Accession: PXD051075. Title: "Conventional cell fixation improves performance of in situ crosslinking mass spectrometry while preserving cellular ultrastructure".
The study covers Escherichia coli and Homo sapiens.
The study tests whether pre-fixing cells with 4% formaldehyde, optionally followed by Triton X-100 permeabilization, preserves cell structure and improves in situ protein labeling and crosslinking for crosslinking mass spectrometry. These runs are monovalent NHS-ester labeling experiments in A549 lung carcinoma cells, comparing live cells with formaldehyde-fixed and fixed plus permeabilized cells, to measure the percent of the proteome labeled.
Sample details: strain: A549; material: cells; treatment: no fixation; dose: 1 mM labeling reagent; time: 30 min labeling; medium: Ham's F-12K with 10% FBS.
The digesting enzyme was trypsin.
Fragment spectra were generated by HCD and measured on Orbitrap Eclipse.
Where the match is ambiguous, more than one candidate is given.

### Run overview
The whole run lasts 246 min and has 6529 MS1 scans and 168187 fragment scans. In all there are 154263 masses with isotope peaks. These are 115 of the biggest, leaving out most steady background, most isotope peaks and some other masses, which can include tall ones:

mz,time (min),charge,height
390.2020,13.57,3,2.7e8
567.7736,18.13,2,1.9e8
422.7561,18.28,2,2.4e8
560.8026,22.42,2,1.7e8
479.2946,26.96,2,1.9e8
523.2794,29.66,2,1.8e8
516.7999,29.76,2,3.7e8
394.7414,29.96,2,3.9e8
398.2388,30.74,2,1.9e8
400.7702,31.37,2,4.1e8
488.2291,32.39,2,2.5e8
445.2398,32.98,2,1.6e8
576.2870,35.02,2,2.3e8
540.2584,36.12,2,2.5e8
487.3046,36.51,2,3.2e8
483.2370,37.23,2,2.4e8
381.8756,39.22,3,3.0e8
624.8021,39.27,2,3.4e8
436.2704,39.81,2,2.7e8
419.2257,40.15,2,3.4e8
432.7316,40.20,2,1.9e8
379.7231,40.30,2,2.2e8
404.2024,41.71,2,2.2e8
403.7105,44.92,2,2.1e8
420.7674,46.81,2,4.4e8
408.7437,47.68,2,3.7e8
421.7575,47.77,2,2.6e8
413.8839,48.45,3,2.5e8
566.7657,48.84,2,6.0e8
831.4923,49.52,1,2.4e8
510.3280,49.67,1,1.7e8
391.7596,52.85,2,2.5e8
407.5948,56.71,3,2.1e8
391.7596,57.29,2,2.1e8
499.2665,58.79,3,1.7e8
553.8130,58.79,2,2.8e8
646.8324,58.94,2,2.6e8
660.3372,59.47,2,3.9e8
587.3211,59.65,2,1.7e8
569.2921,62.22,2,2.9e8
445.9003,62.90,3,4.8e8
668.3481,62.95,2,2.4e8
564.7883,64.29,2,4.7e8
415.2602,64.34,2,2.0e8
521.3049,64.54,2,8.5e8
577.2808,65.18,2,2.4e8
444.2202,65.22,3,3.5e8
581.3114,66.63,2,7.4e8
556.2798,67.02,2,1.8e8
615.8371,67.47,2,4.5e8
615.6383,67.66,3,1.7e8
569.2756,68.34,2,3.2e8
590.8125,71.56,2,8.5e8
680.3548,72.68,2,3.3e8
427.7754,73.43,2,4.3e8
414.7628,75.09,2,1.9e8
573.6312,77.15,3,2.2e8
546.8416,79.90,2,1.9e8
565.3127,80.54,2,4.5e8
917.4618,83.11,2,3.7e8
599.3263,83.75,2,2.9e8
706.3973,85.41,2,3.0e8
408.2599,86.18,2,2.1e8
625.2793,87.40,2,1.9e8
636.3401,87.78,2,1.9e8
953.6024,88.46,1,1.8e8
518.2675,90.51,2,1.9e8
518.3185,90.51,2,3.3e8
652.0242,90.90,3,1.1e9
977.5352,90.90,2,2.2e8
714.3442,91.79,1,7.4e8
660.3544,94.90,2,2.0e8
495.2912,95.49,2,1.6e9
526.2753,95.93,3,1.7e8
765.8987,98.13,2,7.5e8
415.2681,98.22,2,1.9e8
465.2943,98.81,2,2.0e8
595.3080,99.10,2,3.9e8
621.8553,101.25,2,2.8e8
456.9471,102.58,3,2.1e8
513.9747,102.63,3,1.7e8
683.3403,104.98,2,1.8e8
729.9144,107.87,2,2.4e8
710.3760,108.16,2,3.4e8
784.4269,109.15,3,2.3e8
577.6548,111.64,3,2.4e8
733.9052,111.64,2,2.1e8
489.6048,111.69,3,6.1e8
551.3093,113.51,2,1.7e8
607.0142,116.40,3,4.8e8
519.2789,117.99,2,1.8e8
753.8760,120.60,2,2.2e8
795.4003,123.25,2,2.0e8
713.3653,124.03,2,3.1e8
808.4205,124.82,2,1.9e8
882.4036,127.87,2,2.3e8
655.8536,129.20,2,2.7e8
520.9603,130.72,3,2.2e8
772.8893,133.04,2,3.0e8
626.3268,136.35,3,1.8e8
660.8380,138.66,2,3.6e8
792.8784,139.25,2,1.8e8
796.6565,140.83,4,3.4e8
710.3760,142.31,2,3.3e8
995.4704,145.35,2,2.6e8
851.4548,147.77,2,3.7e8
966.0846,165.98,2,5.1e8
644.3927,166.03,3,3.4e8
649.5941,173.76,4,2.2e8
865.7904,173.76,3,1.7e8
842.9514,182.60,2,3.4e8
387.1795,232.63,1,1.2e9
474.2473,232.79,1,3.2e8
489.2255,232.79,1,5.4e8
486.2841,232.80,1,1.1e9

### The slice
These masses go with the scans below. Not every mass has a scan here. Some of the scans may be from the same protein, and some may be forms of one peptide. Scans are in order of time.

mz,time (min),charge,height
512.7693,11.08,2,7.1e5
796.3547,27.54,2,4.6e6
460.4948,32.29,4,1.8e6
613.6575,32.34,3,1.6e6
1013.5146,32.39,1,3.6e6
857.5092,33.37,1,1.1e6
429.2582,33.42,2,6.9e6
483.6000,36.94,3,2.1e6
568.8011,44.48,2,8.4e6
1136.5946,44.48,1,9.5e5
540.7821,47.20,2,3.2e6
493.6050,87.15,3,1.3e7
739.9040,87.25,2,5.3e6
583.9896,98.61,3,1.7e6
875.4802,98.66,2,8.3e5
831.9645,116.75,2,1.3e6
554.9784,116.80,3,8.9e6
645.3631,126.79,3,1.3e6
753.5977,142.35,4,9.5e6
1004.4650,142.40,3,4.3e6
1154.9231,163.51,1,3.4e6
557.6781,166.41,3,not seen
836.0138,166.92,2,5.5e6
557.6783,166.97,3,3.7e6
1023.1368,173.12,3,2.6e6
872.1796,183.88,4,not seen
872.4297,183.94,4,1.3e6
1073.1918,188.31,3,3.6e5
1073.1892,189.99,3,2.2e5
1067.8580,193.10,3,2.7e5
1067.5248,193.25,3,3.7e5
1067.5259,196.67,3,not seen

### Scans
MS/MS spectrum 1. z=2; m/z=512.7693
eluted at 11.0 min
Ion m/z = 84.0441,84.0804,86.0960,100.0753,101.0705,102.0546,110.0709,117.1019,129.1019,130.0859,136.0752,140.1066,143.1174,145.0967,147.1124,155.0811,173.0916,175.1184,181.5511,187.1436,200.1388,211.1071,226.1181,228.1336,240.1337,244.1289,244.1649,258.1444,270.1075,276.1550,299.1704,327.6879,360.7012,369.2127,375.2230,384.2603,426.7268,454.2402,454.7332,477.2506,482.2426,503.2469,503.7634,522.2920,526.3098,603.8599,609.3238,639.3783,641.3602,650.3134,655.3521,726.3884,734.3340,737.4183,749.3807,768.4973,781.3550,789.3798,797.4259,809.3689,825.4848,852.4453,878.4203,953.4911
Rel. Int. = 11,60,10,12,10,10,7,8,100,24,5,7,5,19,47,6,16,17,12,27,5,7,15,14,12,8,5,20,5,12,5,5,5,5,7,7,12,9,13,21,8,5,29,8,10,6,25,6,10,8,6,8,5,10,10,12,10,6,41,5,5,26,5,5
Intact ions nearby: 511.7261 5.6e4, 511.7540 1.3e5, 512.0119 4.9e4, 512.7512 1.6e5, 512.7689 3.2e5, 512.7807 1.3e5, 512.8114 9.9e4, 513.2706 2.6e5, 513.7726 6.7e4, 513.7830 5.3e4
Interpreted peaks: y1 at 147.1124; y2 at 276.1550; y3 at 375.2230; y4 at 522.2920; y5 at 609.3238; y6 at 737.4183; y6++ at 369.2127; y7 at 852.4453; y7++ at 426.7268; y8 at 953.4911; y8++ at 477.2506; b2 at 173.0916; b5 at 503.2469; b6 at 650.3134; b7 at 749.3807; b8 at 878.4203; y1-H2O at 129.1019; y1-NH3 at 130.0859; y2-H2O at 258.1444; y6-NH3++ at 360.7012; b2-H2O at 155.0811; b3-H2O at 270.1075; a2 at 145.0967; prec-H2O++ at 503.7634; imm(E-H2O) at 84.0441; imm(K-NH3) at 84.0804; imm(E) at 102.0546
Call: ATDKSFVEK
Confidence in the match: very high, 99%

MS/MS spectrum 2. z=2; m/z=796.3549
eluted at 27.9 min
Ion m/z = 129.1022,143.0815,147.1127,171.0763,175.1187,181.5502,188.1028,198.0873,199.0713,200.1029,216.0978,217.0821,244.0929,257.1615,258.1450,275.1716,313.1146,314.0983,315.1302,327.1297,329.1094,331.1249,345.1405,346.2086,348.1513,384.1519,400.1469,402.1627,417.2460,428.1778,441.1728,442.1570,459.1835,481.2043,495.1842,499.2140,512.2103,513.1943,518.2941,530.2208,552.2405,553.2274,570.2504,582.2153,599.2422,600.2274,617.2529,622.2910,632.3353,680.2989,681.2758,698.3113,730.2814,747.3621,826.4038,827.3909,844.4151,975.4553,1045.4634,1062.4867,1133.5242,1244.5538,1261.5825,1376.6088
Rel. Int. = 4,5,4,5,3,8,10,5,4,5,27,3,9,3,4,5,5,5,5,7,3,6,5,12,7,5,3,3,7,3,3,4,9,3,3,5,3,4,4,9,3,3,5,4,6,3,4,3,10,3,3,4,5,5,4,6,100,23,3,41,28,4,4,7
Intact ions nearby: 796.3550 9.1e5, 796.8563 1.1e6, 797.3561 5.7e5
Interpreted peaks: y1 at 147.1127; y2 at 275.1716; y3 at 346.2086; y4 at 417.2460; y5 at 518.2941; y6 at 632.3353; y7 at 747.3621; y8 at 844.4151; y9 at 975.4553; y10 at 1062.4867; y11 at 1133.5242; y12 at 1261.5825; y13 at 1376.6088; b2 at 216.0978; b3 at 331.1249; b4 at 459.1835; b5 at 530.2208; b6 at 617.2529; y1-H2O at 129.1022; y2-H2O at 257.1615; y2-NH3 at 258.1450; y8-H2O at 826.4038; y8-NH3 at 827.3909; y10-NH3 at 1045.4634; y12-NH3 at 1244.5538; y12-H2O++ at 622.2910; y13-NH3++ at 680.2989; b2-H2O at 198.0873; b2-NH3 at 199.0713; b3-H2O at 313.1146; b3-NH3 at 314.0983; b4-H2O at 441.1728; b4-NH3 at 442.1570; b5-H2O at 512.2103; b5-NH3 at 513.1943; b6-H2O at 599.2422; b6-NH3 at 600.2274; b7-H2O at 730.2814; a2 at 188.1028; int. AA at 143.0815; int. QA at 200.1029; int. TD at 217.0821; int. DQ at 244.0929; int. DQA at 315.1302; int. PDN at 327.1297; int. TDQ at 345.1405; int. DQAS at 402.1627; int. PDNT at 428.1778; int. PDNTA at 499.2140; int. PDNTAA at 570.2504
Call: NTDQASMPDNTAAQK
Confidence in the match: very high, 99%

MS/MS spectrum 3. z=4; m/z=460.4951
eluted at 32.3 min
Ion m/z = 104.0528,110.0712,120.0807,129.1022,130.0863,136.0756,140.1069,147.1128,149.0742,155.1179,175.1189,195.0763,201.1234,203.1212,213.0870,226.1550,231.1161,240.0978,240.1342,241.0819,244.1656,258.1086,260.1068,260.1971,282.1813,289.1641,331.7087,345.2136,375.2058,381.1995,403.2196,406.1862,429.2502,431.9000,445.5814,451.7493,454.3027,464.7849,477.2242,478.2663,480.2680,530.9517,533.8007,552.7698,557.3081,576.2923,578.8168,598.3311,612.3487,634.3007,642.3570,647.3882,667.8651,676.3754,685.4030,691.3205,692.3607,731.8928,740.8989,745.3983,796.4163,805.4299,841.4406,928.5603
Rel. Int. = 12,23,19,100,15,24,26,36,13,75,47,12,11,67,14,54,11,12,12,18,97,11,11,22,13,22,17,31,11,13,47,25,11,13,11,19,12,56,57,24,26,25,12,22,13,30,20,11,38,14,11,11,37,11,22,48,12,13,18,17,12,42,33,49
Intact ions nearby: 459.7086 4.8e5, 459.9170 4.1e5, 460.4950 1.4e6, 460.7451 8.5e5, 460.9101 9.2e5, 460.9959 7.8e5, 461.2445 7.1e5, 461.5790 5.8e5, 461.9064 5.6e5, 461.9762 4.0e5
Interpreted peaks: y1 at 147.1128; y2 at 244.1656; y5 at 647.3882; y7 at 928.5603; y7++ at 464.7849; y10++ at 612.3487; y11++ at 676.3754; y12++ at 740.8989; b2 at 231.1161; y1-H2O at 129.1022; y1-NH3 at 130.0863; y2-H2O at 226.1550; y11-NH3++ at 667.8651; y12-H2O++ at 731.8928; y13-NH3++ at 796.4163; a2 at 203.1212; int. PK(prop)F at 429.2502; int. PK(prop)FQ at 557.3081; int. PK(prop)FQK at 685.4030; imm(M) at 104.0528; imm(H) at 110.0712; imm(F) at 120.0807
Call: VMQEQGTHPK(prop)FQKPK
Confidence in the match: moderate, 75%
Competing matches: VMQEQGTHPKFQK(prop)PK (very low, 15%); anything else (very low, 10%)
These differ only in where the modification sits.

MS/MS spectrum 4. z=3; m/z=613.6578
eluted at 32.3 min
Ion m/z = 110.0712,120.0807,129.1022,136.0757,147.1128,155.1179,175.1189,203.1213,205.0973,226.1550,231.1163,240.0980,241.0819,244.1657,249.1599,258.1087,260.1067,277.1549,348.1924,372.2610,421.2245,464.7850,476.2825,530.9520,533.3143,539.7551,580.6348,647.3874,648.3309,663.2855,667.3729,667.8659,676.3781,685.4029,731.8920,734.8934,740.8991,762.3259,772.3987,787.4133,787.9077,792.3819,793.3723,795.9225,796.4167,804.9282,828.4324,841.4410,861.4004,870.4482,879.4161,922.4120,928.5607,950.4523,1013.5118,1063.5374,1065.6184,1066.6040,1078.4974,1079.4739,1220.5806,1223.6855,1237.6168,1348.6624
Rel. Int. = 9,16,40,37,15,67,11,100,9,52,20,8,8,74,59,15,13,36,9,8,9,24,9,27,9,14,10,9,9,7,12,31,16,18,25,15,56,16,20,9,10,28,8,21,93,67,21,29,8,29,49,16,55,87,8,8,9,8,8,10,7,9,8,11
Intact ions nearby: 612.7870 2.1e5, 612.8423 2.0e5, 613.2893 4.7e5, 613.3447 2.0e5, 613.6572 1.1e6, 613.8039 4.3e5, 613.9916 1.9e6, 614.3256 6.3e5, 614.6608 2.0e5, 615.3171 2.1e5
Interpreted peaks: y1 at 147.1128; y2 at 244.1657; y3 at 372.2610; y5 at 647.3874; y7 at 928.5607; y7++ at 464.7850; y8 at 1065.6184; y8++ at 533.3143; y10 at 1223.6855; y11++ at 676.3781; y12++ at 740.8991; y13++ at 804.9282; y14++ at 870.4482; y14+++ at 580.6348; b2 at 231.1163; y1-H2O at 129.1022; y2-H2O at 226.1550; y11-H2O++ at 667.3729; y11-NH3++ at 667.8659; y12-H2O++ at 731.8920; y13-H2O++ at 795.9225; y13-NH3++ at 796.4167; a2 at 203.1213; int. QE-H2O at 240.0980; int. QE at 258.1087; int. MQ at 260.1067; int. PK(prop)FQK at 685.4029; imm(H) at 110.0712; imm(F) at 120.0807
Call: VMQEQGTHPK(prop)FQKPK
Confidence in the match: high, 85%
Competing matches: anything else (very low, 15%)

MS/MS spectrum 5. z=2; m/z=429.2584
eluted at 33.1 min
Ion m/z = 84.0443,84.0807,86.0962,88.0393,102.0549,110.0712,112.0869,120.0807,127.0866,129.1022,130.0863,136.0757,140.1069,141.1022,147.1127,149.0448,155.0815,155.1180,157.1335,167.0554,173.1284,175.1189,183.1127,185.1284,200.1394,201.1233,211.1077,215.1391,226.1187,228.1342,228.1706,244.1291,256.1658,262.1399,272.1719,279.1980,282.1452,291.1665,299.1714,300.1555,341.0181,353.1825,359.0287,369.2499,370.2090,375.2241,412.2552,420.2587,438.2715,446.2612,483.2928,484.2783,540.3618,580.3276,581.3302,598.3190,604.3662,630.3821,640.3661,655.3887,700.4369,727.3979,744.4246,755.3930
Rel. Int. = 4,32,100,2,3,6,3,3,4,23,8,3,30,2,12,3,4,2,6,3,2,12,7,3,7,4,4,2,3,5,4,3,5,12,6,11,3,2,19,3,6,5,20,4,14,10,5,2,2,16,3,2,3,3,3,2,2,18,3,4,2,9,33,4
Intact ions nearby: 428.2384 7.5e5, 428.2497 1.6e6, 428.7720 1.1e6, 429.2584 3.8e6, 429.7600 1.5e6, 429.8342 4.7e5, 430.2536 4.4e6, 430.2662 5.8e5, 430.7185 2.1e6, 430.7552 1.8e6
Interpreted peaks: y1 at 147.1127; y2 at 262.1399; y3 at 375.2241; y4 at 446.2612; y5 at 630.3821; y6 at 744.4246; b2 at 228.1342; b3 at 412.2552; b4 at 483.2928; y1-H2O at 129.1022; y1-NH3 at 130.0863; y2-H2O at 244.1291; y6-NH3 at 727.3979; b2-NH3 at 211.1077; a2 at 200.1394; int. AL-CO at 157.1335; int. AL at 185.1284; int. K(prop)A-CO at 228.1706; int. K(prop)A at 256.1658; int. NK(prop) at 299.1714; int. ALD at 300.1555; int. K(prop)AL at 369.2499; int. NK(prop)A at 370.2090; int. K(prop)ALD at 484.2783; imm(K-NH3) at 84.0807; imm(L/I) at 86.0962; imm(D) at 88.0393
Call: INK(prop)ALDK
Confidence in the match: high, 90%

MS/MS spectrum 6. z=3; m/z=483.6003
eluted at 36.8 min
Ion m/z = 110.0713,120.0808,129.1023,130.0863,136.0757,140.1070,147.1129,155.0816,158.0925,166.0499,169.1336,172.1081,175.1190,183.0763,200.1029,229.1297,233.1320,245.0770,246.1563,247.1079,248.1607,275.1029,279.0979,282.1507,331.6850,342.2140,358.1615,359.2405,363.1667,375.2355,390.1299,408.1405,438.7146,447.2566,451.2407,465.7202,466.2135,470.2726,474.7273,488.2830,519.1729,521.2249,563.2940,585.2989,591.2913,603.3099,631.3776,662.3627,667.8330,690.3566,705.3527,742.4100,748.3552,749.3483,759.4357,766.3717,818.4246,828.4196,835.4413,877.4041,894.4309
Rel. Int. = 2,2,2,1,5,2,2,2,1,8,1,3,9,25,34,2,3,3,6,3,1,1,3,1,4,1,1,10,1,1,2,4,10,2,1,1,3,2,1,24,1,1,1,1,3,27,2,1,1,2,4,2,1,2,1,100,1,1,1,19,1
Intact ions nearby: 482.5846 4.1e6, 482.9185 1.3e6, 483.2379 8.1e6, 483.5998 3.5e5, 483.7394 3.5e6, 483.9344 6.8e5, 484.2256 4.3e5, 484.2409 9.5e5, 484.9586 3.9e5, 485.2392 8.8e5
Interpreted peaks: y1 at 147.1129; y2 at 248.1607; y4 at 447.2566; y5 at 631.3776; y6 at 759.4357; b5 at 591.2913; b6 at 690.3566; y1-NH3 at 130.0863; y6-NH3 at 742.4100; a2 at 129.1023; a5 at 563.2940; a6 at 662.3627; imm(Y) at 136.0757
Call: VGRDYVQK(prop)AQTK
Confidence in the match: low, 40%
Competing matches: anything else (low, 60%)

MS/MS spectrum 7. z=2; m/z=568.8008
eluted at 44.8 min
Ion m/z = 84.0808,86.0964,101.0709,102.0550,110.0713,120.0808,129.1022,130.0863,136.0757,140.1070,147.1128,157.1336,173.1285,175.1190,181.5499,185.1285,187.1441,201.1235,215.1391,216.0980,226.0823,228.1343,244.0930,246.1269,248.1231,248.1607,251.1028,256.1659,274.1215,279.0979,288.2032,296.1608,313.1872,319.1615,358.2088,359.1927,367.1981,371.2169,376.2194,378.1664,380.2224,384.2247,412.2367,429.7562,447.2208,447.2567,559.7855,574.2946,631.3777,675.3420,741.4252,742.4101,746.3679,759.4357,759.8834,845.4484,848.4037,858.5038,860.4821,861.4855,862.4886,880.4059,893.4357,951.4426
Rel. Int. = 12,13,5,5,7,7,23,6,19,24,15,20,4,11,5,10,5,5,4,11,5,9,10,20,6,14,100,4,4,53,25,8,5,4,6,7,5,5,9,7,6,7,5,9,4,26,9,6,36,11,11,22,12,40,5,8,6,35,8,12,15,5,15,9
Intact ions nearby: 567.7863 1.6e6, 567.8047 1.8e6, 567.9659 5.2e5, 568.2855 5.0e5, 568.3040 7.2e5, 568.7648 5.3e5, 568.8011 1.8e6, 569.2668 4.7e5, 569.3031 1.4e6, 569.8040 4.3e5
Interpreted peaks: y1 at 147.1128; y2 at 248.1607; y3 at 376.2194; y4 at 447.2567; y5 at 631.3777; y6 at 759.4357; y6++ at 380.2224; y7 at 858.5038; y7++ at 429.7562; b2 at 279.0979; b3 at 378.1664; y1-H2O at 129.1022; y1-NH3 at 130.0863; y3-H2O at 358.2088; y3-NH3 at 359.1927; y6-H2O at 741.4252; y6-NH3 at 742.4101; y6-H2O++ at 371.2169; a2 at 251.1028; int. VQ at 228.1343; int. K(prop)A at 256.1659; int. QK(prop) at 313.1872; int. QK(prop)A at 384.2247; imm(K-NH3) at 84.0808; imm(Q) at 101.0709; imm(Y) at 136.0757
Call: DYVQK(prop)AQTK
Confidence in the match: high, 90%

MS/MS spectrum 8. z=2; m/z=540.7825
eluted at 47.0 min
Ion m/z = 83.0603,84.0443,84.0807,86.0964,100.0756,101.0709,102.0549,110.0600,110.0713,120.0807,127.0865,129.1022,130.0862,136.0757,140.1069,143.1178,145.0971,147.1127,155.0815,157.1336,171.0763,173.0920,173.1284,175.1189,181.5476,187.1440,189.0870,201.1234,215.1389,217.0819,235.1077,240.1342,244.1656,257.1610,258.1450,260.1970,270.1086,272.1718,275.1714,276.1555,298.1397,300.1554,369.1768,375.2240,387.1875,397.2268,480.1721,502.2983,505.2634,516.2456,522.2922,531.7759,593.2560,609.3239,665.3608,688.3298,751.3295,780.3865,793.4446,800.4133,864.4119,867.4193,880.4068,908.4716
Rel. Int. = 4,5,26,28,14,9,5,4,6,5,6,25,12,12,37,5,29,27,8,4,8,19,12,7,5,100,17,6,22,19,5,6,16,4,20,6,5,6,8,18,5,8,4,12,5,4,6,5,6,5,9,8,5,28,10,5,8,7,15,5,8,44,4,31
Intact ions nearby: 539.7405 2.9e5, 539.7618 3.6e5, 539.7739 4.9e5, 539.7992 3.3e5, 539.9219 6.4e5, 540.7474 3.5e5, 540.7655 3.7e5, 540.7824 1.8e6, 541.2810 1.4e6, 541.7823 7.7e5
Relative to scan 1, the neutral mass is about 56.03 Da heavier. Recurring here: that scan's b2, y1, y2, y3, y4 and y5. Moved by the same mass, divided by the ion's charge: that scan's y6 to 793.4446, y6++ to 397.2268, y7 to 908.4716, y8++ to 505.2634.
Interpreted peaks: y1 at 147.1127; y2 at 276.1555; y3 at 375.2240; y4 at 522.2922; y5 at 609.3239; y6 at 793.4446; y6++ at 397.2268; y7 at 908.4716; y8++ at 505.2634; b2 at 173.0920; y1-H2O at 129.1022; y1-NH3 at 130.0862; y2-H2O at 258.1450; b2-H2O at 155.0815; b3-H2O at 270.1086; b6-H2O at 688.3298; a2 at 145.0971; prec-H2O++ at 531.7759; int. DK(prop)S-H2O at 369.1768; int. DK(prop)S at 387.1875; imm(E-H2O) at 84.0443; imm(K-NH3) at 84.0807; imm(E) at 102.0549; imm(F) at 120.0807
Call: ATDK(prop)SFVEK
Confidence in the match: high, 90%

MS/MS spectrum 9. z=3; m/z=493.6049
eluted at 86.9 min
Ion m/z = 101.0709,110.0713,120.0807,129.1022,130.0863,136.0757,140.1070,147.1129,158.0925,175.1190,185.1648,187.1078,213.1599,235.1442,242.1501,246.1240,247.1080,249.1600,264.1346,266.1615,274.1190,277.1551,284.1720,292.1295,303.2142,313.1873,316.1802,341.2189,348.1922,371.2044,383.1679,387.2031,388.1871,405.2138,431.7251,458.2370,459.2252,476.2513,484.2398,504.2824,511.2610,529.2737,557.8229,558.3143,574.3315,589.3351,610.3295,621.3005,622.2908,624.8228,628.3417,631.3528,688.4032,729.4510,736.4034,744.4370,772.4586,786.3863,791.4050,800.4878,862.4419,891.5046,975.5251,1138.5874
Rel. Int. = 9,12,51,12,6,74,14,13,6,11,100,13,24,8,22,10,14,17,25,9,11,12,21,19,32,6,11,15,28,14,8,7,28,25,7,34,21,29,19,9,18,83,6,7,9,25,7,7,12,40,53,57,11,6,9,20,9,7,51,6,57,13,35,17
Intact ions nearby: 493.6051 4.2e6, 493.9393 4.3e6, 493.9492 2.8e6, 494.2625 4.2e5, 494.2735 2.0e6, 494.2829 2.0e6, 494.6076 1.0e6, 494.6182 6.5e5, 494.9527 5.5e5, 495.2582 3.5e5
Interpreted peaks: y1 at 147.1129; y2 at 284.1720; y3 at 371.2044; y4 at 458.2370; y5 at 529.2737; y6 at 628.3417; y7 at 791.4050; y8 at 862.4419; y8++ at 431.7251; y9 at 975.5251; y10 at 1138.5874; b2 at 213.1599; b3 at 341.2189; b4 at 504.2824; b6 at 688.4032; y1-H2O at 129.1022; y1-NH3 at 130.0863; y2-H2O at 266.1615; y5-H2O at 511.2610; y6-H2O at 610.3295; y7-H2O++ at 387.2031; y11-H2O++ at 624.8228; a2 at 185.1648; int. IQ at 242.1501; int. YL-CO at 249.1600; int. QY-CO at 264.1346; int. YL at 277.1551; int. QY at 292.1295; int. YLA at 348.1922; int. ASSH at 383.1679; int. IQY at 405.2138; int. QYLA at 476.2513; imm(Q) at 101.0709; imm(H) at 110.0713; imm(Y) at 136.0757
Call: VIQYLAYVASSHK
Confidence in the match: very high, 99%

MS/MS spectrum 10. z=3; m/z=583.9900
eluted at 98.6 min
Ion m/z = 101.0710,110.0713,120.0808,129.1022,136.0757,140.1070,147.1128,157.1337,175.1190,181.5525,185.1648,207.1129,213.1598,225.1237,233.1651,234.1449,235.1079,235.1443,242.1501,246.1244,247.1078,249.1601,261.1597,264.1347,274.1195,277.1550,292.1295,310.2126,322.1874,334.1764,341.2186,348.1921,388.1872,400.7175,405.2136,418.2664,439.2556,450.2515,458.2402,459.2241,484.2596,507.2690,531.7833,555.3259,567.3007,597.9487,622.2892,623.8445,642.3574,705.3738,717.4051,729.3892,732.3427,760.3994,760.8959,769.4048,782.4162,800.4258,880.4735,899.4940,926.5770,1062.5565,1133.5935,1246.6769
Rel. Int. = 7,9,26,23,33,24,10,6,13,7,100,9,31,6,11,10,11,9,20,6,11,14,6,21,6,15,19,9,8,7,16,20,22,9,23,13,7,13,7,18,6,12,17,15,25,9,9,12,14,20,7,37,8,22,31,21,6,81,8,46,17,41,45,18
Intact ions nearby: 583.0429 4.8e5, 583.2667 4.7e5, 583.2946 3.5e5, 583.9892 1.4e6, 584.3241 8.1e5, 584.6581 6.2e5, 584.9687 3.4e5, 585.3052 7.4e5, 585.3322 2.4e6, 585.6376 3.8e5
Against scan 9, the neutral mass is about 271.16 Da heavier. The peaks in common include that scan's b2, b3 and y1. Shifted by that mass: that scan's y2 to 555.3259 (y4 here), y3 to 642.3574 (y5 here), y4 to 729.3892 (y6 here), y5 to 800.4258 (y7 here), y6 to 899.4940 (y8 here).
Interpreted peaks: y1 at 147.1128; y2 at 234.1449; y3 at 418.2664; y4 at 555.3259; y5 at 642.3574; y6 at 729.3892; y7 at 800.4258; y7++ at 400.7175; y8 at 899.4940; y8++ at 450.2515; y9 at 1062.5565; y9++ at 531.7833; y10 at 1133.5935; y10++ at 567.3007; y11 at 1246.6769; y11++ at 623.8445; y12++ at 705.3738; y13++ at 769.4048; b2 at 213.1598; b3 at 341.2186; y1-H2O at 129.1022; y7-H2O at 782.4162; y13-H2O++ at 760.3994; y13-NH3++ at 760.8959; a2 at 185.1648; int. AY-CO at 207.1129; int. AY at 235.1079; int. IQ at 242.1501; int. YL-CO at 249.1601; int. QY-CO at 264.1347; int. YL at 277.1550; int. QY at 292.1295; int. HK(prop) at 322.1874; int. AYV at 334.1764; int. YLA at 348.1921; int. IQY at 405.2136; imm(Q) at 101.0710; imm(H) at 110.0713; imm(Y) at 136.0757
Call: VIQYLAYVASSHK(prop)SK
Confidence in the match: high, 90%

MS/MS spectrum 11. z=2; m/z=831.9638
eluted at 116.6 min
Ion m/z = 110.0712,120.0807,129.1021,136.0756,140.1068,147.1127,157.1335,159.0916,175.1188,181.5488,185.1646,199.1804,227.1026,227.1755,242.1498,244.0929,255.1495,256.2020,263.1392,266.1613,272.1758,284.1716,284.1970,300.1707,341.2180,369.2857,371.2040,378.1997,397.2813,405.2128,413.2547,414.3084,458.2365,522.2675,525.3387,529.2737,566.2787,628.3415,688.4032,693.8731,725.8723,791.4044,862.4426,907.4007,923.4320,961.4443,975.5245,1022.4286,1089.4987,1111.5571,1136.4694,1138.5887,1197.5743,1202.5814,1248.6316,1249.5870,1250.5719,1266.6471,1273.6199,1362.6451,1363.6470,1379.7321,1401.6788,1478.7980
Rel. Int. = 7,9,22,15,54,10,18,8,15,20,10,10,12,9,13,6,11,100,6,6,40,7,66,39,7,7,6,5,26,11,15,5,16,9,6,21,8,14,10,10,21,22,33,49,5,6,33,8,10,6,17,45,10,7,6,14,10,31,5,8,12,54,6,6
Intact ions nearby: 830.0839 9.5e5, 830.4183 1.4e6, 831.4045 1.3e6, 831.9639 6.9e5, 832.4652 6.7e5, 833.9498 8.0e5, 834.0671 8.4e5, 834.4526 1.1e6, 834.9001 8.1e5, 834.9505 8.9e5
Relative to scan 9, this peptide measures about 184.12 Da heavier. Recurring here: scan 9's y3, y4, y5, y6, y7, y8, y9 and y10. Moved by the same mass: scan 9's b2 to 397.2813 (b3 here), b3 to 525.3387 (b4 here), b4 to 688.4032 (b5 here).
Interpreted peaks: y1 at 147.1127; y2 at 284.1716; y3 at 371.2040; y4 at 458.2365; y5 at 529.2737; y6 at 628.3415; y7 at 791.4044; y8 at 862.4426; y9 at 975.5245; y10 at 1138.5887; y11 at 1266.6471; y13 at 1478.7980; b2 at 284.1970; b3 at 397.2813; b4 at 525.3387; b5 at 688.4032; y1-H2O at 129.1021; y2-H2O at 266.1613; y11-H2O at 1248.6316; a1 at 157.1335; a2 at 256.2020; a3 at 369.2857; int. IQ at 242.1498; int. YV at 263.1392; int. VIQ at 341.2180; int. IQY at 405.2128; imm(H) at 110.0712; imm(Y) at 136.0756
Call: K(prop)VIQYLAYVASSHK
Confidence in the match: high, 90%

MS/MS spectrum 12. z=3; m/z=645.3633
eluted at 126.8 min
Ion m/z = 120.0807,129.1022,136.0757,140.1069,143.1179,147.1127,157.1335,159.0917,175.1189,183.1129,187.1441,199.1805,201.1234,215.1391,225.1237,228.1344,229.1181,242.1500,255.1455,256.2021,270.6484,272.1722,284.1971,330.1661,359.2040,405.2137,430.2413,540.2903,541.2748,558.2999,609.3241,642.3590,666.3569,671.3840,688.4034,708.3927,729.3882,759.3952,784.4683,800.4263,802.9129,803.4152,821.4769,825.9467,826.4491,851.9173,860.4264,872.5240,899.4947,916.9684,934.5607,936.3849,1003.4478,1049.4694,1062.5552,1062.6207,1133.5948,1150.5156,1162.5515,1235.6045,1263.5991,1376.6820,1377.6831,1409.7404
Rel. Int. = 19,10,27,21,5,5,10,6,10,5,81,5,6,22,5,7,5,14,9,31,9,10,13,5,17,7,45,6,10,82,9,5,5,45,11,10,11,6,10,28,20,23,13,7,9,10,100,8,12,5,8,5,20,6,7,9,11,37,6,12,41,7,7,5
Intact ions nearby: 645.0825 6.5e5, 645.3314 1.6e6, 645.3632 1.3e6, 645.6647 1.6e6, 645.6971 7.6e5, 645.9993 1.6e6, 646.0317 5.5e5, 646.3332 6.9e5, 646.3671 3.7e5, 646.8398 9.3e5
Against scan 10, this peptide measures about 184.12 Da heavier. Shared peaks include scan 10's y1, y5, y6, y7, y8, y9 and y10.
Interpreted peaks: y1 at 147.1127; y5 at 642.3590; y6 at 729.3882; y7 at 800.4263; y8 at 899.4947; y9 at 1062.5552; y10 at 1133.5948; y12 at 1409.7404; y14++ at 825.9467; b2 at 284.1971; b5 at 688.4034; b7 at 872.5240; y1-H2O at 129.1022; y3-NH3++ at 201.1234; y10-H2O++ at 558.2999; a1 at 157.1335; a2 at 256.2021; int. IQY at 405.2137; imm(Y) at 136.0757; y14++ isotope at 826.4491
Call: K(prop)VIQYLAYVASSHK(prop)SK
Confidence in the match: high, 90%

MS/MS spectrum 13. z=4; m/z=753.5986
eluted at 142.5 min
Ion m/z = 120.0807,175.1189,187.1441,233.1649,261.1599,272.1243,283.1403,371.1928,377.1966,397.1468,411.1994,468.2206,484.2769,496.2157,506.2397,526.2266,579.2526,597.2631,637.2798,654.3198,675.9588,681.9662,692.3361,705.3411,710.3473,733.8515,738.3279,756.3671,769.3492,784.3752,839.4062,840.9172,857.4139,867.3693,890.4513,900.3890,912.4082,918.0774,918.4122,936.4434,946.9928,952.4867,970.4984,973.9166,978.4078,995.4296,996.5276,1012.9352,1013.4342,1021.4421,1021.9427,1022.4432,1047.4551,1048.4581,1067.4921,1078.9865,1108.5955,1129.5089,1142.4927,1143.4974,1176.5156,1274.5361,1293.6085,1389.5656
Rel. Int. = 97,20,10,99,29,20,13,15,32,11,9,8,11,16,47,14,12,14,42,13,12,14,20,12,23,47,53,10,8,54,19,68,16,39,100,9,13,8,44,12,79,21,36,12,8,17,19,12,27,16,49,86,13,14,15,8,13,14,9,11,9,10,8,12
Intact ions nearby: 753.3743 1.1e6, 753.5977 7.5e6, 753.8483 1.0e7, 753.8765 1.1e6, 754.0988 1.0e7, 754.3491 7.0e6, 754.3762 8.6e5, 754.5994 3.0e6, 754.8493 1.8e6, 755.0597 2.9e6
Interpreted peaks: y1 at 175.1189; y3 at 377.1966; y4 at 506.2397; y5 at 637.2798; y6 at 738.3279; y7 at 867.3693; y8 at 995.4296; y9 at 1142.4927; y17++ at 1021.4421; b2 at 261.1599; b7 at 756.3671; b8 at 857.4139; b9 at 970.4984; y8-NH3 at 978.4078; y17-NH3++ at 1012.9352; b8-H2O at 839.4062; b9-H2O at 952.4867; a2 at 233.1649; int. PGQ at 283.1403; int. SN(deam)GH at 397.1468; int. PGQQ at 411.1994; int. PGQQD at 526.2266; int. PGQQDK at 654.3198; imm(F) at 120.0807; y17-NH3++ isotope at 1013.4342; y9 isotope at 1143.4974
Call: FLSN(deam)GHVTIPGQQDKDMFQETMEAMR
Confidence in the match: high, 90%

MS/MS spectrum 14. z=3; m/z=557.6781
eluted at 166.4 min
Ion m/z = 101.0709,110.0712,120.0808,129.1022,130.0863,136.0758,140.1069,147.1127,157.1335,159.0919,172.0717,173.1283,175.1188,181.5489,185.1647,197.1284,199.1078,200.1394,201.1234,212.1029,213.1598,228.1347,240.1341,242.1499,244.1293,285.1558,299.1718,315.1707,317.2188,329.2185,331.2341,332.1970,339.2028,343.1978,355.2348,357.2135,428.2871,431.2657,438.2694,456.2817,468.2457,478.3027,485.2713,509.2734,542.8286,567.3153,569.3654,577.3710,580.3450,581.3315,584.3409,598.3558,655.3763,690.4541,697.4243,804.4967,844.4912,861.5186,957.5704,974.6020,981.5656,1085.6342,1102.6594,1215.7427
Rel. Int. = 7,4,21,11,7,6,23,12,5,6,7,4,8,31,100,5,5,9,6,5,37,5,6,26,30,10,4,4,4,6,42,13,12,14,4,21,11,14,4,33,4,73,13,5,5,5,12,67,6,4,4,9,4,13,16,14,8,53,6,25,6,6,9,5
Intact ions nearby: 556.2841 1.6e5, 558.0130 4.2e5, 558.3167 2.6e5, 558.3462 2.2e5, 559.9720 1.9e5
Interpreted peaks: y1 at 147.1127; y2 at 331.2341; y3 at 478.3027; y4 at 577.3710; y5 at 690.4541; y6 at 804.4967; y7 at 861.5186; y7++ at 431.2657; y8 at 974.6020; y9 at 1102.6594; y10 at 1215.7427; b2 at 213.1598; b4 at 357.2135; b5 at 456.2817; b6 at 569.3654; b7 at 697.4243; b10 at 981.5656; y1-H2O at 129.1022; y1-NH3 at 130.0863; y7-NH3 at 844.4912; y8-NH3 at 957.5704; y9-NH3 at 1085.6342; b4-H2O at 339.2028; b5-H2O at 438.2694; a2 at 185.1647; a4 at 329.2185; a5 at 428.2871; int. GN at 172.0717; int. IS-CO at 173.1283; int. NI-CO at 200.1394; int. IS at 201.1234; int. NI at 228.1347; int. LQ at 242.1499; int. SGV at 244.1293; int. LGN at 285.1558; int. QLG at 299.1718; int. FK(prop) at 332.1970; int. LQL at 355.2348; imm(Q) at 101.0709; imm(F) at 120.0808
Call: VISGVLQLGNIVFK(prop)K
Confidence in the match: high, 90%

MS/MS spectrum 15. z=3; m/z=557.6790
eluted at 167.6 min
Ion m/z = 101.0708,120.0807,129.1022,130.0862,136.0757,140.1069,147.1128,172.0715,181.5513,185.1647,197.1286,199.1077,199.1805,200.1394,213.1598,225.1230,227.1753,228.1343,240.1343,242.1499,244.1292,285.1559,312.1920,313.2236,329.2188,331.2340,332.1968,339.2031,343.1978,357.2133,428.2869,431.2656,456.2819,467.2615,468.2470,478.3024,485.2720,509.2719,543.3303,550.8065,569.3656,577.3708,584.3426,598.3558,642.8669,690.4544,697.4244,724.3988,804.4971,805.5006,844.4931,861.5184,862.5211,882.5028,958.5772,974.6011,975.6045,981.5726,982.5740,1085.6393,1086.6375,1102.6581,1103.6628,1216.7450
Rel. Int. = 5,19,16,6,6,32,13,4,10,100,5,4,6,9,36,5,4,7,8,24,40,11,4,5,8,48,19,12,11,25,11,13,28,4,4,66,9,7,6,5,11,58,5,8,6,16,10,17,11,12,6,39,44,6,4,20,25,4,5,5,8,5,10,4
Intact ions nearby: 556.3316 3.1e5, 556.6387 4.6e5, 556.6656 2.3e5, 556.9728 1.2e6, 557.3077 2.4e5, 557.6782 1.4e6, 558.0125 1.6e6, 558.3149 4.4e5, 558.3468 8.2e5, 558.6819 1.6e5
The same precursor as scan 14. Shared peaks include scan 14's y3, y4, y5, y6, y7, y7++, y8 and y9.
Interpreted peaks: y1 at 147.1128; y2 at 331.2340; y3 at 478.3024; y4 at 577.3708; y5 at 690.4544; y6 at 804.4971; y7 at 861.5184; y7++ at 431.2656; y8 at 974.6011; y9 at 1102.6581; b2 at 213.1598; b4 at 357.2133; b5 at 456.2819; b6 at 569.3656; b7 at 697.4244; b10 at 981.5726; y1-H2O at 129.1022; y1-NH3 at 130.0862; y2-H2O at 313.2236; y7-NH3 at 844.4931; y9-NH3 at 1085.6393; b4-H2O at 339.2031; a2 at 185.1647; a4 at 329.2188; a5 at 428.2869; int. GN at 172.0715; int. NI-CO at 200.1394; int. NI at 228.1343; int. LQ at 242.1499; int. SGV at 244.1292; int. LGN at 285.1559; int. FK(prop) at 332.1968; imm(Q) at 101.0708; imm(F) at 120.0807; y8 isotope at 975.6045; b10 isotope at 982.5740
Call: VISGVLQLGNIVFK(prop)K
Confidence in the match: high, 90%

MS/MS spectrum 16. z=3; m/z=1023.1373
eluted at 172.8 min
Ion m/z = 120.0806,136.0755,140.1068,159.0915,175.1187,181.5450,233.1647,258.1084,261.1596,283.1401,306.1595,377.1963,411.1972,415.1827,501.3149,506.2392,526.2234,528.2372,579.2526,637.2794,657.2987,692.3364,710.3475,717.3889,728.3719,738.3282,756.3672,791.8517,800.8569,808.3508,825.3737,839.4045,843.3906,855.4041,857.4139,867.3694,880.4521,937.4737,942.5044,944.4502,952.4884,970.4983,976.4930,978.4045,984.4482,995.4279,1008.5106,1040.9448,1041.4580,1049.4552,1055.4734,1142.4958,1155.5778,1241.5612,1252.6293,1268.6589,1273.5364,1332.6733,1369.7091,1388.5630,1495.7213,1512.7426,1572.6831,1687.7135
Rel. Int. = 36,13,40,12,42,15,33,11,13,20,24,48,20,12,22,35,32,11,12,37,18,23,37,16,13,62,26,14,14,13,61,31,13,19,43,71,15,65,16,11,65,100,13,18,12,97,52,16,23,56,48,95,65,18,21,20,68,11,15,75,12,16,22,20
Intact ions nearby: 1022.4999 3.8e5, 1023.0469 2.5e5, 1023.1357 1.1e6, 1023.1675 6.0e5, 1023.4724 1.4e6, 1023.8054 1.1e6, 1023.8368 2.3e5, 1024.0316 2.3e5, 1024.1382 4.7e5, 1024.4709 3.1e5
Against scan 13, this peptide measures about 56.02 Da heavier. Shared peaks include scan 13's y1, y3, y4, y5, y6, y7, y8 and y9. Shifted by that mass, divided by the ion's charge: scan 13's y17++ to 1049.4552.
Interpreted peaks: y1 at 175.1187; y2 at 306.1595; y3 at 377.1963; y4 at 506.2392; y5 at 637.2794; y6 at 738.3282; y7 at 867.3694; y8 at 995.4279; y9 at 1142.4958; y10 at 1273.5364; y11 at 1388.5630; y12 at 1572.6831; y13 at 1687.7135; y17++ at 1049.4552; b2 at 261.1596; b6 at 657.2987; b7 at 756.3672; b8 at 857.4139; b9 at 970.4983; b12 at 1252.6293; b14 at 1495.7213; y8-NH3 at 978.4045; y17-NH3++ at 1040.9448; b8-H2O at 839.4045; b9-H2O at 952.4884; a2 at 233.1647; a7 at 728.3719; a9 at 942.5044; int. QE at 258.1084; int. PGQ at 283.1401; int. PGQQ at 411.1972; int. DK(prop)D at 415.1827; int. PGQQD at 526.2234; int. PGQQDK(prop) at 710.3475; imm(F) at 120.0806
Call: FLSN(deam)GHVTIPGQQDK(prop)DMFQETMEAMR
Confidence in the match: high, 90%

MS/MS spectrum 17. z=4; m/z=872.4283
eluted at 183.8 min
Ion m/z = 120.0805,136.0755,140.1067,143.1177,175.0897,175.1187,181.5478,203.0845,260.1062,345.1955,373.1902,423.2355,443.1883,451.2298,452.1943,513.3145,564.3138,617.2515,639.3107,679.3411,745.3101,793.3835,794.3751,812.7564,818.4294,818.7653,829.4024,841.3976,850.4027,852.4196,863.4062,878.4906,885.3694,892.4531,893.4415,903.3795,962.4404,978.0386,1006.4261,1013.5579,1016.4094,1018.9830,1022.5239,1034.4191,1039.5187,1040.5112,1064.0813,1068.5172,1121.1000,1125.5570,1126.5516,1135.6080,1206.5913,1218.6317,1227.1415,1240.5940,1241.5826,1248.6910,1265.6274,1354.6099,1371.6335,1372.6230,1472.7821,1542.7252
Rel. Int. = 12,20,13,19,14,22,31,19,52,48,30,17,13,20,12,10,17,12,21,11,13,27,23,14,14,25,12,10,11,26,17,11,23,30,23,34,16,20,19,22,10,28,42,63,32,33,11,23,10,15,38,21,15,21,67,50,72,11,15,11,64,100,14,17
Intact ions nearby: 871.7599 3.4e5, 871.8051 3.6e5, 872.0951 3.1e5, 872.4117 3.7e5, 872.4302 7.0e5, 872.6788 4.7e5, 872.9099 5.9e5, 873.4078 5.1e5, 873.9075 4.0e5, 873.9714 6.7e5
Interpreted peaks: y1 at 175.1187; y3 at 423.2355; y5 at 639.3107; y7 at 852.4196; y9 at 1022.5239; y10 at 1135.6080; y11 at 1248.6910; y13 at 1472.7821; y15++ at 878.4906; y17++ at 978.0386; y18++ at 1013.5579; y19++ at 1064.0813; y20++ at 1121.1000; y22++ at 1227.1415; y22+++ at 818.4294; b5 at 617.2515; b6 at 745.3101; b8 at 903.3795; b8++ at 452.1943; b9 at 1034.4191; b23+++ at 841.3976; y22-NH3++ at 1218.6317; b8-H2O at 885.3694; b8-H2O++ at 443.1883; b9-H2O at 1016.4094; a9 at 1006.4261; imm(F) at 120.0805; y22+++ isotope at 818.7653
Call: ERN(deam)TDQASMPDNTAAQK(prop)VSHLLGINVTDFTR
Confidence in the match: low, 40%
Competing matches: anything else (low, 60%)

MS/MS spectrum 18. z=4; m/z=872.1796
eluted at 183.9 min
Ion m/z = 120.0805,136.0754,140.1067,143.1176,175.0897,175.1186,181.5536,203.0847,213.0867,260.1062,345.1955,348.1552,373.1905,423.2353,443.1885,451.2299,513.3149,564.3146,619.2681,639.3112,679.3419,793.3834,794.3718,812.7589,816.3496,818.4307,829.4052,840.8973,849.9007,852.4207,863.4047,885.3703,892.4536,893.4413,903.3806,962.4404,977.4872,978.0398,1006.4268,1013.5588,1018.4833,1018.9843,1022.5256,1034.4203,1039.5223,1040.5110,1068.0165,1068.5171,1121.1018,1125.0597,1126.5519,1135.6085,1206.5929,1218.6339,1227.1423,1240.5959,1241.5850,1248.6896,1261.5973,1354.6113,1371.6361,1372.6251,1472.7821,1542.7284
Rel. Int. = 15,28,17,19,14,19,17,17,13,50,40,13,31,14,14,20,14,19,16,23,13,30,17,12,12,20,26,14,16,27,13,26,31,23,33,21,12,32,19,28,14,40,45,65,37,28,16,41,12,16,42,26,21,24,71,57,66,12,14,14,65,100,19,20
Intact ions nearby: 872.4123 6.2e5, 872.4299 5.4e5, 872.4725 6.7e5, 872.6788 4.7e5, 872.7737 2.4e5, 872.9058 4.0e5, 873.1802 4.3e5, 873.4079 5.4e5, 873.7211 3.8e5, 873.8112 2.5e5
Interpreted peaks: y1 at 175.1186; y3 at 423.2353; y5 at 639.3112; y7 at 852.4207; y9 at 1022.5256; y10 at 1135.6085; y11 at 1248.6896; y13 at 1472.7821; y17++ at 978.0398; y18++ at 1013.5588; y20++ at 1121.1018; y22++ at 1227.1423; y22+++ at 818.4307; y22-NH3++ at 1218.6339; b8-NH3 at 885.3703; b8-NH3++ at 443.1885; imm(F) at 120.0805
Call: ERNTDQASMPDNTAAQK(prop)VSHLLGINVTDFTR
Confidence in the match: very low, 30%
Competing matches: anything else (moderate, 70%)

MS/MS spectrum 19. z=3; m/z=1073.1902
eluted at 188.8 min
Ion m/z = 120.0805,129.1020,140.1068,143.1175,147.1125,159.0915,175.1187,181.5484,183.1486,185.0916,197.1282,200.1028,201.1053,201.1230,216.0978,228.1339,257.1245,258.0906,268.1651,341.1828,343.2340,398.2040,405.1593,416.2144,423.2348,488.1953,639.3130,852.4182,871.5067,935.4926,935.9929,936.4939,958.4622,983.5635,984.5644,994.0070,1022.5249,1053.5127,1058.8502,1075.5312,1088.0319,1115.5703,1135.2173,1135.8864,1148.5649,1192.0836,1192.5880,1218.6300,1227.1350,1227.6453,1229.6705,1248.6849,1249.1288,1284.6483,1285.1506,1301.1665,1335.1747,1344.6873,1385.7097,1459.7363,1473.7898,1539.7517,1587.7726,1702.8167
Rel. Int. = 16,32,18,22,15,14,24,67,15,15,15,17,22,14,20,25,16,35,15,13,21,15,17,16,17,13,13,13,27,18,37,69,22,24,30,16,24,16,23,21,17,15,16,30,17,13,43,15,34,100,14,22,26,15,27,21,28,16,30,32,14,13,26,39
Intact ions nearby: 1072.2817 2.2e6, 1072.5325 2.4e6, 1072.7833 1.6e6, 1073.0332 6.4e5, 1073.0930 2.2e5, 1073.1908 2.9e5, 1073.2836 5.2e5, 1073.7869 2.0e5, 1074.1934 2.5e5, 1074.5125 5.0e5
Interpreted peaks: y1 at 175.1187; y3 at 423.2348; y5 at 639.3130; y7 at 852.4182; y9 at 1022.5249; y11 at 1248.6849; y22++ at 1227.6453; y23++ at 1301.1665; y24++ at 1344.6873; b2 at 216.0978; y22-H2O++ at 1218.6300; imm(F) at 120.0805
Call: NTDQASM(ox)PDNTAAQK(cam)VSHLLGINVTDFTR
Confidence in the match: very low, 25%
Competing matches: NTDQASM(ox)PDNTAAQKVSH(cam)LLGINVTDFTR (very low, 5%); anything else (moderate, 70%)
These differ only in where the modification sits.

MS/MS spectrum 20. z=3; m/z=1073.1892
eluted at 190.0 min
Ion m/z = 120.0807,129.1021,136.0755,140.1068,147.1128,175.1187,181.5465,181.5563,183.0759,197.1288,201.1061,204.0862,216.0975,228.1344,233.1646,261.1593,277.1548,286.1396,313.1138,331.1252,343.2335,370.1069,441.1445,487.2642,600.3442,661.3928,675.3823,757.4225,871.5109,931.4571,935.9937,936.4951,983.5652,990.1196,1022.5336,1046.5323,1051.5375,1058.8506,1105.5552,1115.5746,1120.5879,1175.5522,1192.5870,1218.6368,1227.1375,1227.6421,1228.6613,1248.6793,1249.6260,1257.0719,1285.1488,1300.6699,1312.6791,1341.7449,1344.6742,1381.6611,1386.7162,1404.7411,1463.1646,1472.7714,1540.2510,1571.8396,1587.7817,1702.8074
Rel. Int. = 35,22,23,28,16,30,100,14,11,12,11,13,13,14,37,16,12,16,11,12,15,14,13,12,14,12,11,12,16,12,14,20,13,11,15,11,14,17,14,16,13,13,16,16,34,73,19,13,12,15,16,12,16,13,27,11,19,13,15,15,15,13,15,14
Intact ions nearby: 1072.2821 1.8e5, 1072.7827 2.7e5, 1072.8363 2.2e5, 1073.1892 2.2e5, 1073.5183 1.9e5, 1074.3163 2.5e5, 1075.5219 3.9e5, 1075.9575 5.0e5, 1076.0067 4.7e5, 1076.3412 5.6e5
Interpreted peaks: y1 at 175.1187; y9 at 1022.5336; y11 at 1248.6793; y13 at 1472.7714; y14 at 1571.8396; y22++ at 1227.6421; y24++ at 1344.6742; b2 at 216.0975; b3 at 331.1252; y22-H2O++ at 1218.6368; y24-CH4SO++ at 1312.6791; b3-H2O at 313.1138; b27-NH3++ at 1463.1646; imm(F) at 120.0807
Call: NTDQASM(ox)PDNTAAQK(cam)VSHLLGINVTDFTR
Confidence in the match: very low, 35%
Competing matches: NTDQASM(ox)PD(cam)NTAAQKVSHLLGINVTDFTR (very low, 5%); anything else (low, 60%)
These differ only in where the modification sits.

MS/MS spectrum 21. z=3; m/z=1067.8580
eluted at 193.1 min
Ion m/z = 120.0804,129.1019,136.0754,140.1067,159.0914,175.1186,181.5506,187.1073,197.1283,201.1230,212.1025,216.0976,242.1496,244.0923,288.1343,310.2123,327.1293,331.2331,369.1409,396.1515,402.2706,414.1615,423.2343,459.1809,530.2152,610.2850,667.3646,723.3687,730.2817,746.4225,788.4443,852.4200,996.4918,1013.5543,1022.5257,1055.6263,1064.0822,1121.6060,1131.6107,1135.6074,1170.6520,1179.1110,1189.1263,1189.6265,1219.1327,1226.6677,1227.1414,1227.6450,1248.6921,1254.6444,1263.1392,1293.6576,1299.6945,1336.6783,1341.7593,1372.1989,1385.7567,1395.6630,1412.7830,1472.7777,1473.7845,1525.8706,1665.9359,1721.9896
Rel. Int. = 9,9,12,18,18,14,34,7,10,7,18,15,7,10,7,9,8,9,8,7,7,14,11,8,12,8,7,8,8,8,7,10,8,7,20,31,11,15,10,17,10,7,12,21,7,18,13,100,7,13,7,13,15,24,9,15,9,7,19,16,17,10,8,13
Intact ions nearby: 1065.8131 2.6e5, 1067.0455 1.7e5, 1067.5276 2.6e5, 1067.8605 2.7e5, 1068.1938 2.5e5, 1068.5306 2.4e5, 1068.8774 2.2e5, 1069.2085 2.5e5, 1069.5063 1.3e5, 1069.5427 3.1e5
Compared with scan 2, this peptide measures about 1609.86 Da heavier. Shared peaks include that scan's b2, b4 and b5.
Interpreted peaks: y1 at 175.1186; y3 at 423.2343; y7 at 852.4200; y9 at 1022.5257; y10 at 1135.6074; y11 at 1248.6921; y12 at 1385.7567; y13 at 1472.7777; y20++ at 1121.6060; y21++ at 1179.1110; y22++ at 1227.6450; y24++ at 1336.6783; y25++ at 1372.1989; b2 at 216.0976; b4 at 459.1809; b5 at 530.2152; y22-NH3++ at 1219.1327; b7-H2O at 730.2817; int. PDN at 327.1293; imm(F) at 120.0804; y13 isotope at 1473.7845
Call: NTDQASMPDNTAAQK(cam)VSHLLGINVTDFTR
Confidence in the match: moderate, 65%
Competing matches: anything else (very low, 35%)

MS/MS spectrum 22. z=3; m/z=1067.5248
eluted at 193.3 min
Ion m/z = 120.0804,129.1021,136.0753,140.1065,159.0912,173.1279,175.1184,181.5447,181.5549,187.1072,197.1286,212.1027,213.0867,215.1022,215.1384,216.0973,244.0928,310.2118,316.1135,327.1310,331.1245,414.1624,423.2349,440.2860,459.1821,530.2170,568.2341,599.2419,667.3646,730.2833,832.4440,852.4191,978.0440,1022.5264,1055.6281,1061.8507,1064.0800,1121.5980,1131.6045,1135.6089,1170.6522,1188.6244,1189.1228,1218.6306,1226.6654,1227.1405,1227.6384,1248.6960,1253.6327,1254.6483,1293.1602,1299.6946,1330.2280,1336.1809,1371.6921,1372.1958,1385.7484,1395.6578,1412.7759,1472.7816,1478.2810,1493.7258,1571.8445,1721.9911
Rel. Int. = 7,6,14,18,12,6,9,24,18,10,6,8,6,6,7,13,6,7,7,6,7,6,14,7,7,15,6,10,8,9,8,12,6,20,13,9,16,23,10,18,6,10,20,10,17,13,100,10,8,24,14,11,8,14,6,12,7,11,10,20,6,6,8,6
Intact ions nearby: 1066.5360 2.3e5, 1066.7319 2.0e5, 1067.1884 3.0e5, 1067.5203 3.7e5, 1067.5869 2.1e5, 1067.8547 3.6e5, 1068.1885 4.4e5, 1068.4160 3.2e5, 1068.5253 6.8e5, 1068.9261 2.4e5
Compared with scan 2, the neutral mass is about 1608.86 Da heavier. Shared peaks include scan 2's b2, b3, b4 and b5.
Interpreted peaks: y1 at 175.1184; y3 at 423.2349; y7 at 852.4191; y9 at 1022.5264; y10 at 1135.6089; y11 at 1248.6960; y12 at 1385.7484; y13 at 1472.7816; y14 at 1571.8445; y17++ at 978.0440; y19++ at 1064.0800; y22++ at 1227.1405; y24++ at 1336.1809; y25++ at 1371.6921; b2 at 216.0973; b3 at 331.1245; b4 at 459.1821; b5 at 530.2170; y22-NH3++ at 1218.6306; b6-H2O at 599.2419; b7-H2O at 730.2833; prec-NH3+++ at 1061.8507; int. PDN at 327.1310; imm(F) at 120.0804; y25++ isotope at 1372.1958
Call: NTDQASMPDNTAAQK(prop)VSHLLGINVTDFTR
Confidence in the match: high, 85%
Competing matches: anything else (very low, 15%)

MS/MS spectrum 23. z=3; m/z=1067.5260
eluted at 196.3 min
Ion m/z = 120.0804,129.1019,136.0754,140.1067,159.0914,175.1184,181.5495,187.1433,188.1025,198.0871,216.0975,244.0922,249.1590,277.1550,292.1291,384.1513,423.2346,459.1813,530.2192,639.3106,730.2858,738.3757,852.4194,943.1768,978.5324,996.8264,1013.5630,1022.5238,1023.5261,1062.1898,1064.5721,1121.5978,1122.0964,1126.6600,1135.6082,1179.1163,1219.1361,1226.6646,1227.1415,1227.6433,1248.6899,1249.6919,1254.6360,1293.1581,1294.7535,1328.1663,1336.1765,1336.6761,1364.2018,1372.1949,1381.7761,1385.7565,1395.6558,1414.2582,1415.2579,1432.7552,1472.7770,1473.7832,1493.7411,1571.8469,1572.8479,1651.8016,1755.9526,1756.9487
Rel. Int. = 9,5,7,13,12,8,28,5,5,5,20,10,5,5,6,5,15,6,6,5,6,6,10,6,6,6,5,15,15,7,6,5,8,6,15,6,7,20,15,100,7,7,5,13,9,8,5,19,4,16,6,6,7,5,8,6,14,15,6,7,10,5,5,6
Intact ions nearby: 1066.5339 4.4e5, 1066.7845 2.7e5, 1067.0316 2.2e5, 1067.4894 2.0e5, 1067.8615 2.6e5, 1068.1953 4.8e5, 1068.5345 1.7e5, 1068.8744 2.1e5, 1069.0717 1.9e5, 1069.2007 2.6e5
The same precursor as scan 22, but 3 min later. Recurring here: that scan's y9, y10, y11, y12, y13, y14, y22++ and y24++.
Interpreted peaks: y1 at 175.1184; y3 at 423.2346; y5 at 639.3106; y6 at 738.3757; y7 at 852.4194; y9 at 1022.5238; y10 at 1135.6082; y11 at 1248.6899; y12 at 1385.7565; y13 at 1472.7770; y14 at 1571.8469; y18++ at 1013.5630; y22++ at 1227.1415; y24++ at 1336.1765; b2 at 216.0975; b4 at 459.1813; b5 at 530.2192; b2-H2O at 198.0871; b7-H2O at 730.2858; a2 at 188.1025; imm(F) at 120.0804; y9 isotope at 1023.5261; y11 isotope at 1249.6919; y13 isotope at 1473.7832; y14 isotope at 1572.8479
Call: NTDQASMPDNTAAQK(prop)VSHLLGINVTDFTR
Confidence in the match: high, 85%
Competing matches: anything else (very low, 15%)

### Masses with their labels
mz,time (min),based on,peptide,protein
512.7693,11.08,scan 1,ATDKSFVEK,MYH9 (or a close relative)
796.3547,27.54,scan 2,NTDQASMPDNTAAQK,MYH9 (or a close relative)
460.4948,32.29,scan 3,VMQEQGTHPK(prop)FQKPK (site uncertain),MYH9
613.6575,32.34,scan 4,VMQEQGTHPK(prop)FQKPK,MYH9
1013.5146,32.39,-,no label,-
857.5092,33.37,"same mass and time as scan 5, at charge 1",INK(prop)ALDK,MYH9
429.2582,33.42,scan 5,INK(prop)ALDK,MYH9
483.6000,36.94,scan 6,VGRDYVQK(prop)AQTK (only a guess),"MYH9 (or a close relative), if the peptide is right"
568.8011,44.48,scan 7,DYVQK(prop)AQTK,MYH9 (or a close relative)
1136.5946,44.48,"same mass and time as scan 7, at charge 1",DYVQK(prop)AQTK,MYH9 (or a close relative)
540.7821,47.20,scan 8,ATDK(prop)SFVEK,MYH9 (or a close relative)
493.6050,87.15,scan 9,VIQYLAYVASSHK,MYH9
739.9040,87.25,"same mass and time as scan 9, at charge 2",VIQYLAYVASSHK,MYH9
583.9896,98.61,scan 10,VIQYLAYVASSHK(prop)SK,MYH9
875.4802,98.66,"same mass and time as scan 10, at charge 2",VIQYLAYVASSHK(prop)SK,MYH9
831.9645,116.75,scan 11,K(prop)VIQYLAYVASSHK,MYH9
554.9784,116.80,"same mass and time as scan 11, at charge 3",K(prop)VIQYLAYVASSHK,MYH9
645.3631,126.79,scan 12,K(prop)VIQYLAYVASSHK(prop)SK,MYH9
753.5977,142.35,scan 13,FLSN(deam)GHVTIPGQQDKDMFQETMEAMR,MYH9
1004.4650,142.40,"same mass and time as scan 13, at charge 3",FLSN(deam)GHVTIPGQQDKDMFQETMEAMR,MYH9
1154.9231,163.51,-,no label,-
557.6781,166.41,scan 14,VISGVLQLGNIVFK(prop)K,MYH9
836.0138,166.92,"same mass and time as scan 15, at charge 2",VISGVLQLGNIVFK(prop)K,MYH9
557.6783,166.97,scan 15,VISGVLQLGNIVFK(prop)K,MYH9
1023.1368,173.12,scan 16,FLSN(deam)GHVTIPGQQDK(prop)DMFQETMEAMR,MYH9
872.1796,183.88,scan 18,ERNTDQASMPDNTAAQK(prop)VSHLLGINVTDFTR (only a guess),"MYH9, if the peptide is right"
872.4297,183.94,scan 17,ERN(deam)TDQASMPDNTAAQK(prop)VSHLLGINVTDFTR (only a guess),"MYH9, if the peptide is right"
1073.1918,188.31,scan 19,NTDQASM(ox)PDNTAAQK(cam)VSHLLGINVTDFTR (only a guess),"MYH9, if the peptide is right"
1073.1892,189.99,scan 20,NTDQASM(ox)PDNTAAQK(cam)VSHLLGINVTDFTR (only a guess),"MYH9, if the peptide is right"
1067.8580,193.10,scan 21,NTDQASMPDNTAAQK(cam)VSHLLGINVTDFTR (uncertain),"MYH9, if the peptide is right"
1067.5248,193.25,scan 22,NTDQASMPDNTAAQK(prop)VSHLLGINVTDFTR,MYH9
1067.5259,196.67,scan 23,NTDQASMPDNTAAQK(prop)VSHLLGINVTDFTR,MYH9

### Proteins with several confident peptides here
- Scans 1, 2, 3, 4, 5, 7, 8, 9, 10, 11, 12, 13, 14, 15, 16, 22 and 23: 12 peptides of Myosin-9 (MYH9, P35579). These scans cover residues 186-201, 302-327, 342-356, 359-387, 399-407, 433-439 and 537-560 of its 1960 residues. 3 of the peptides could also come from a close relative. Scans 6, 17, 18, 19, 20 and 21 may belong here too.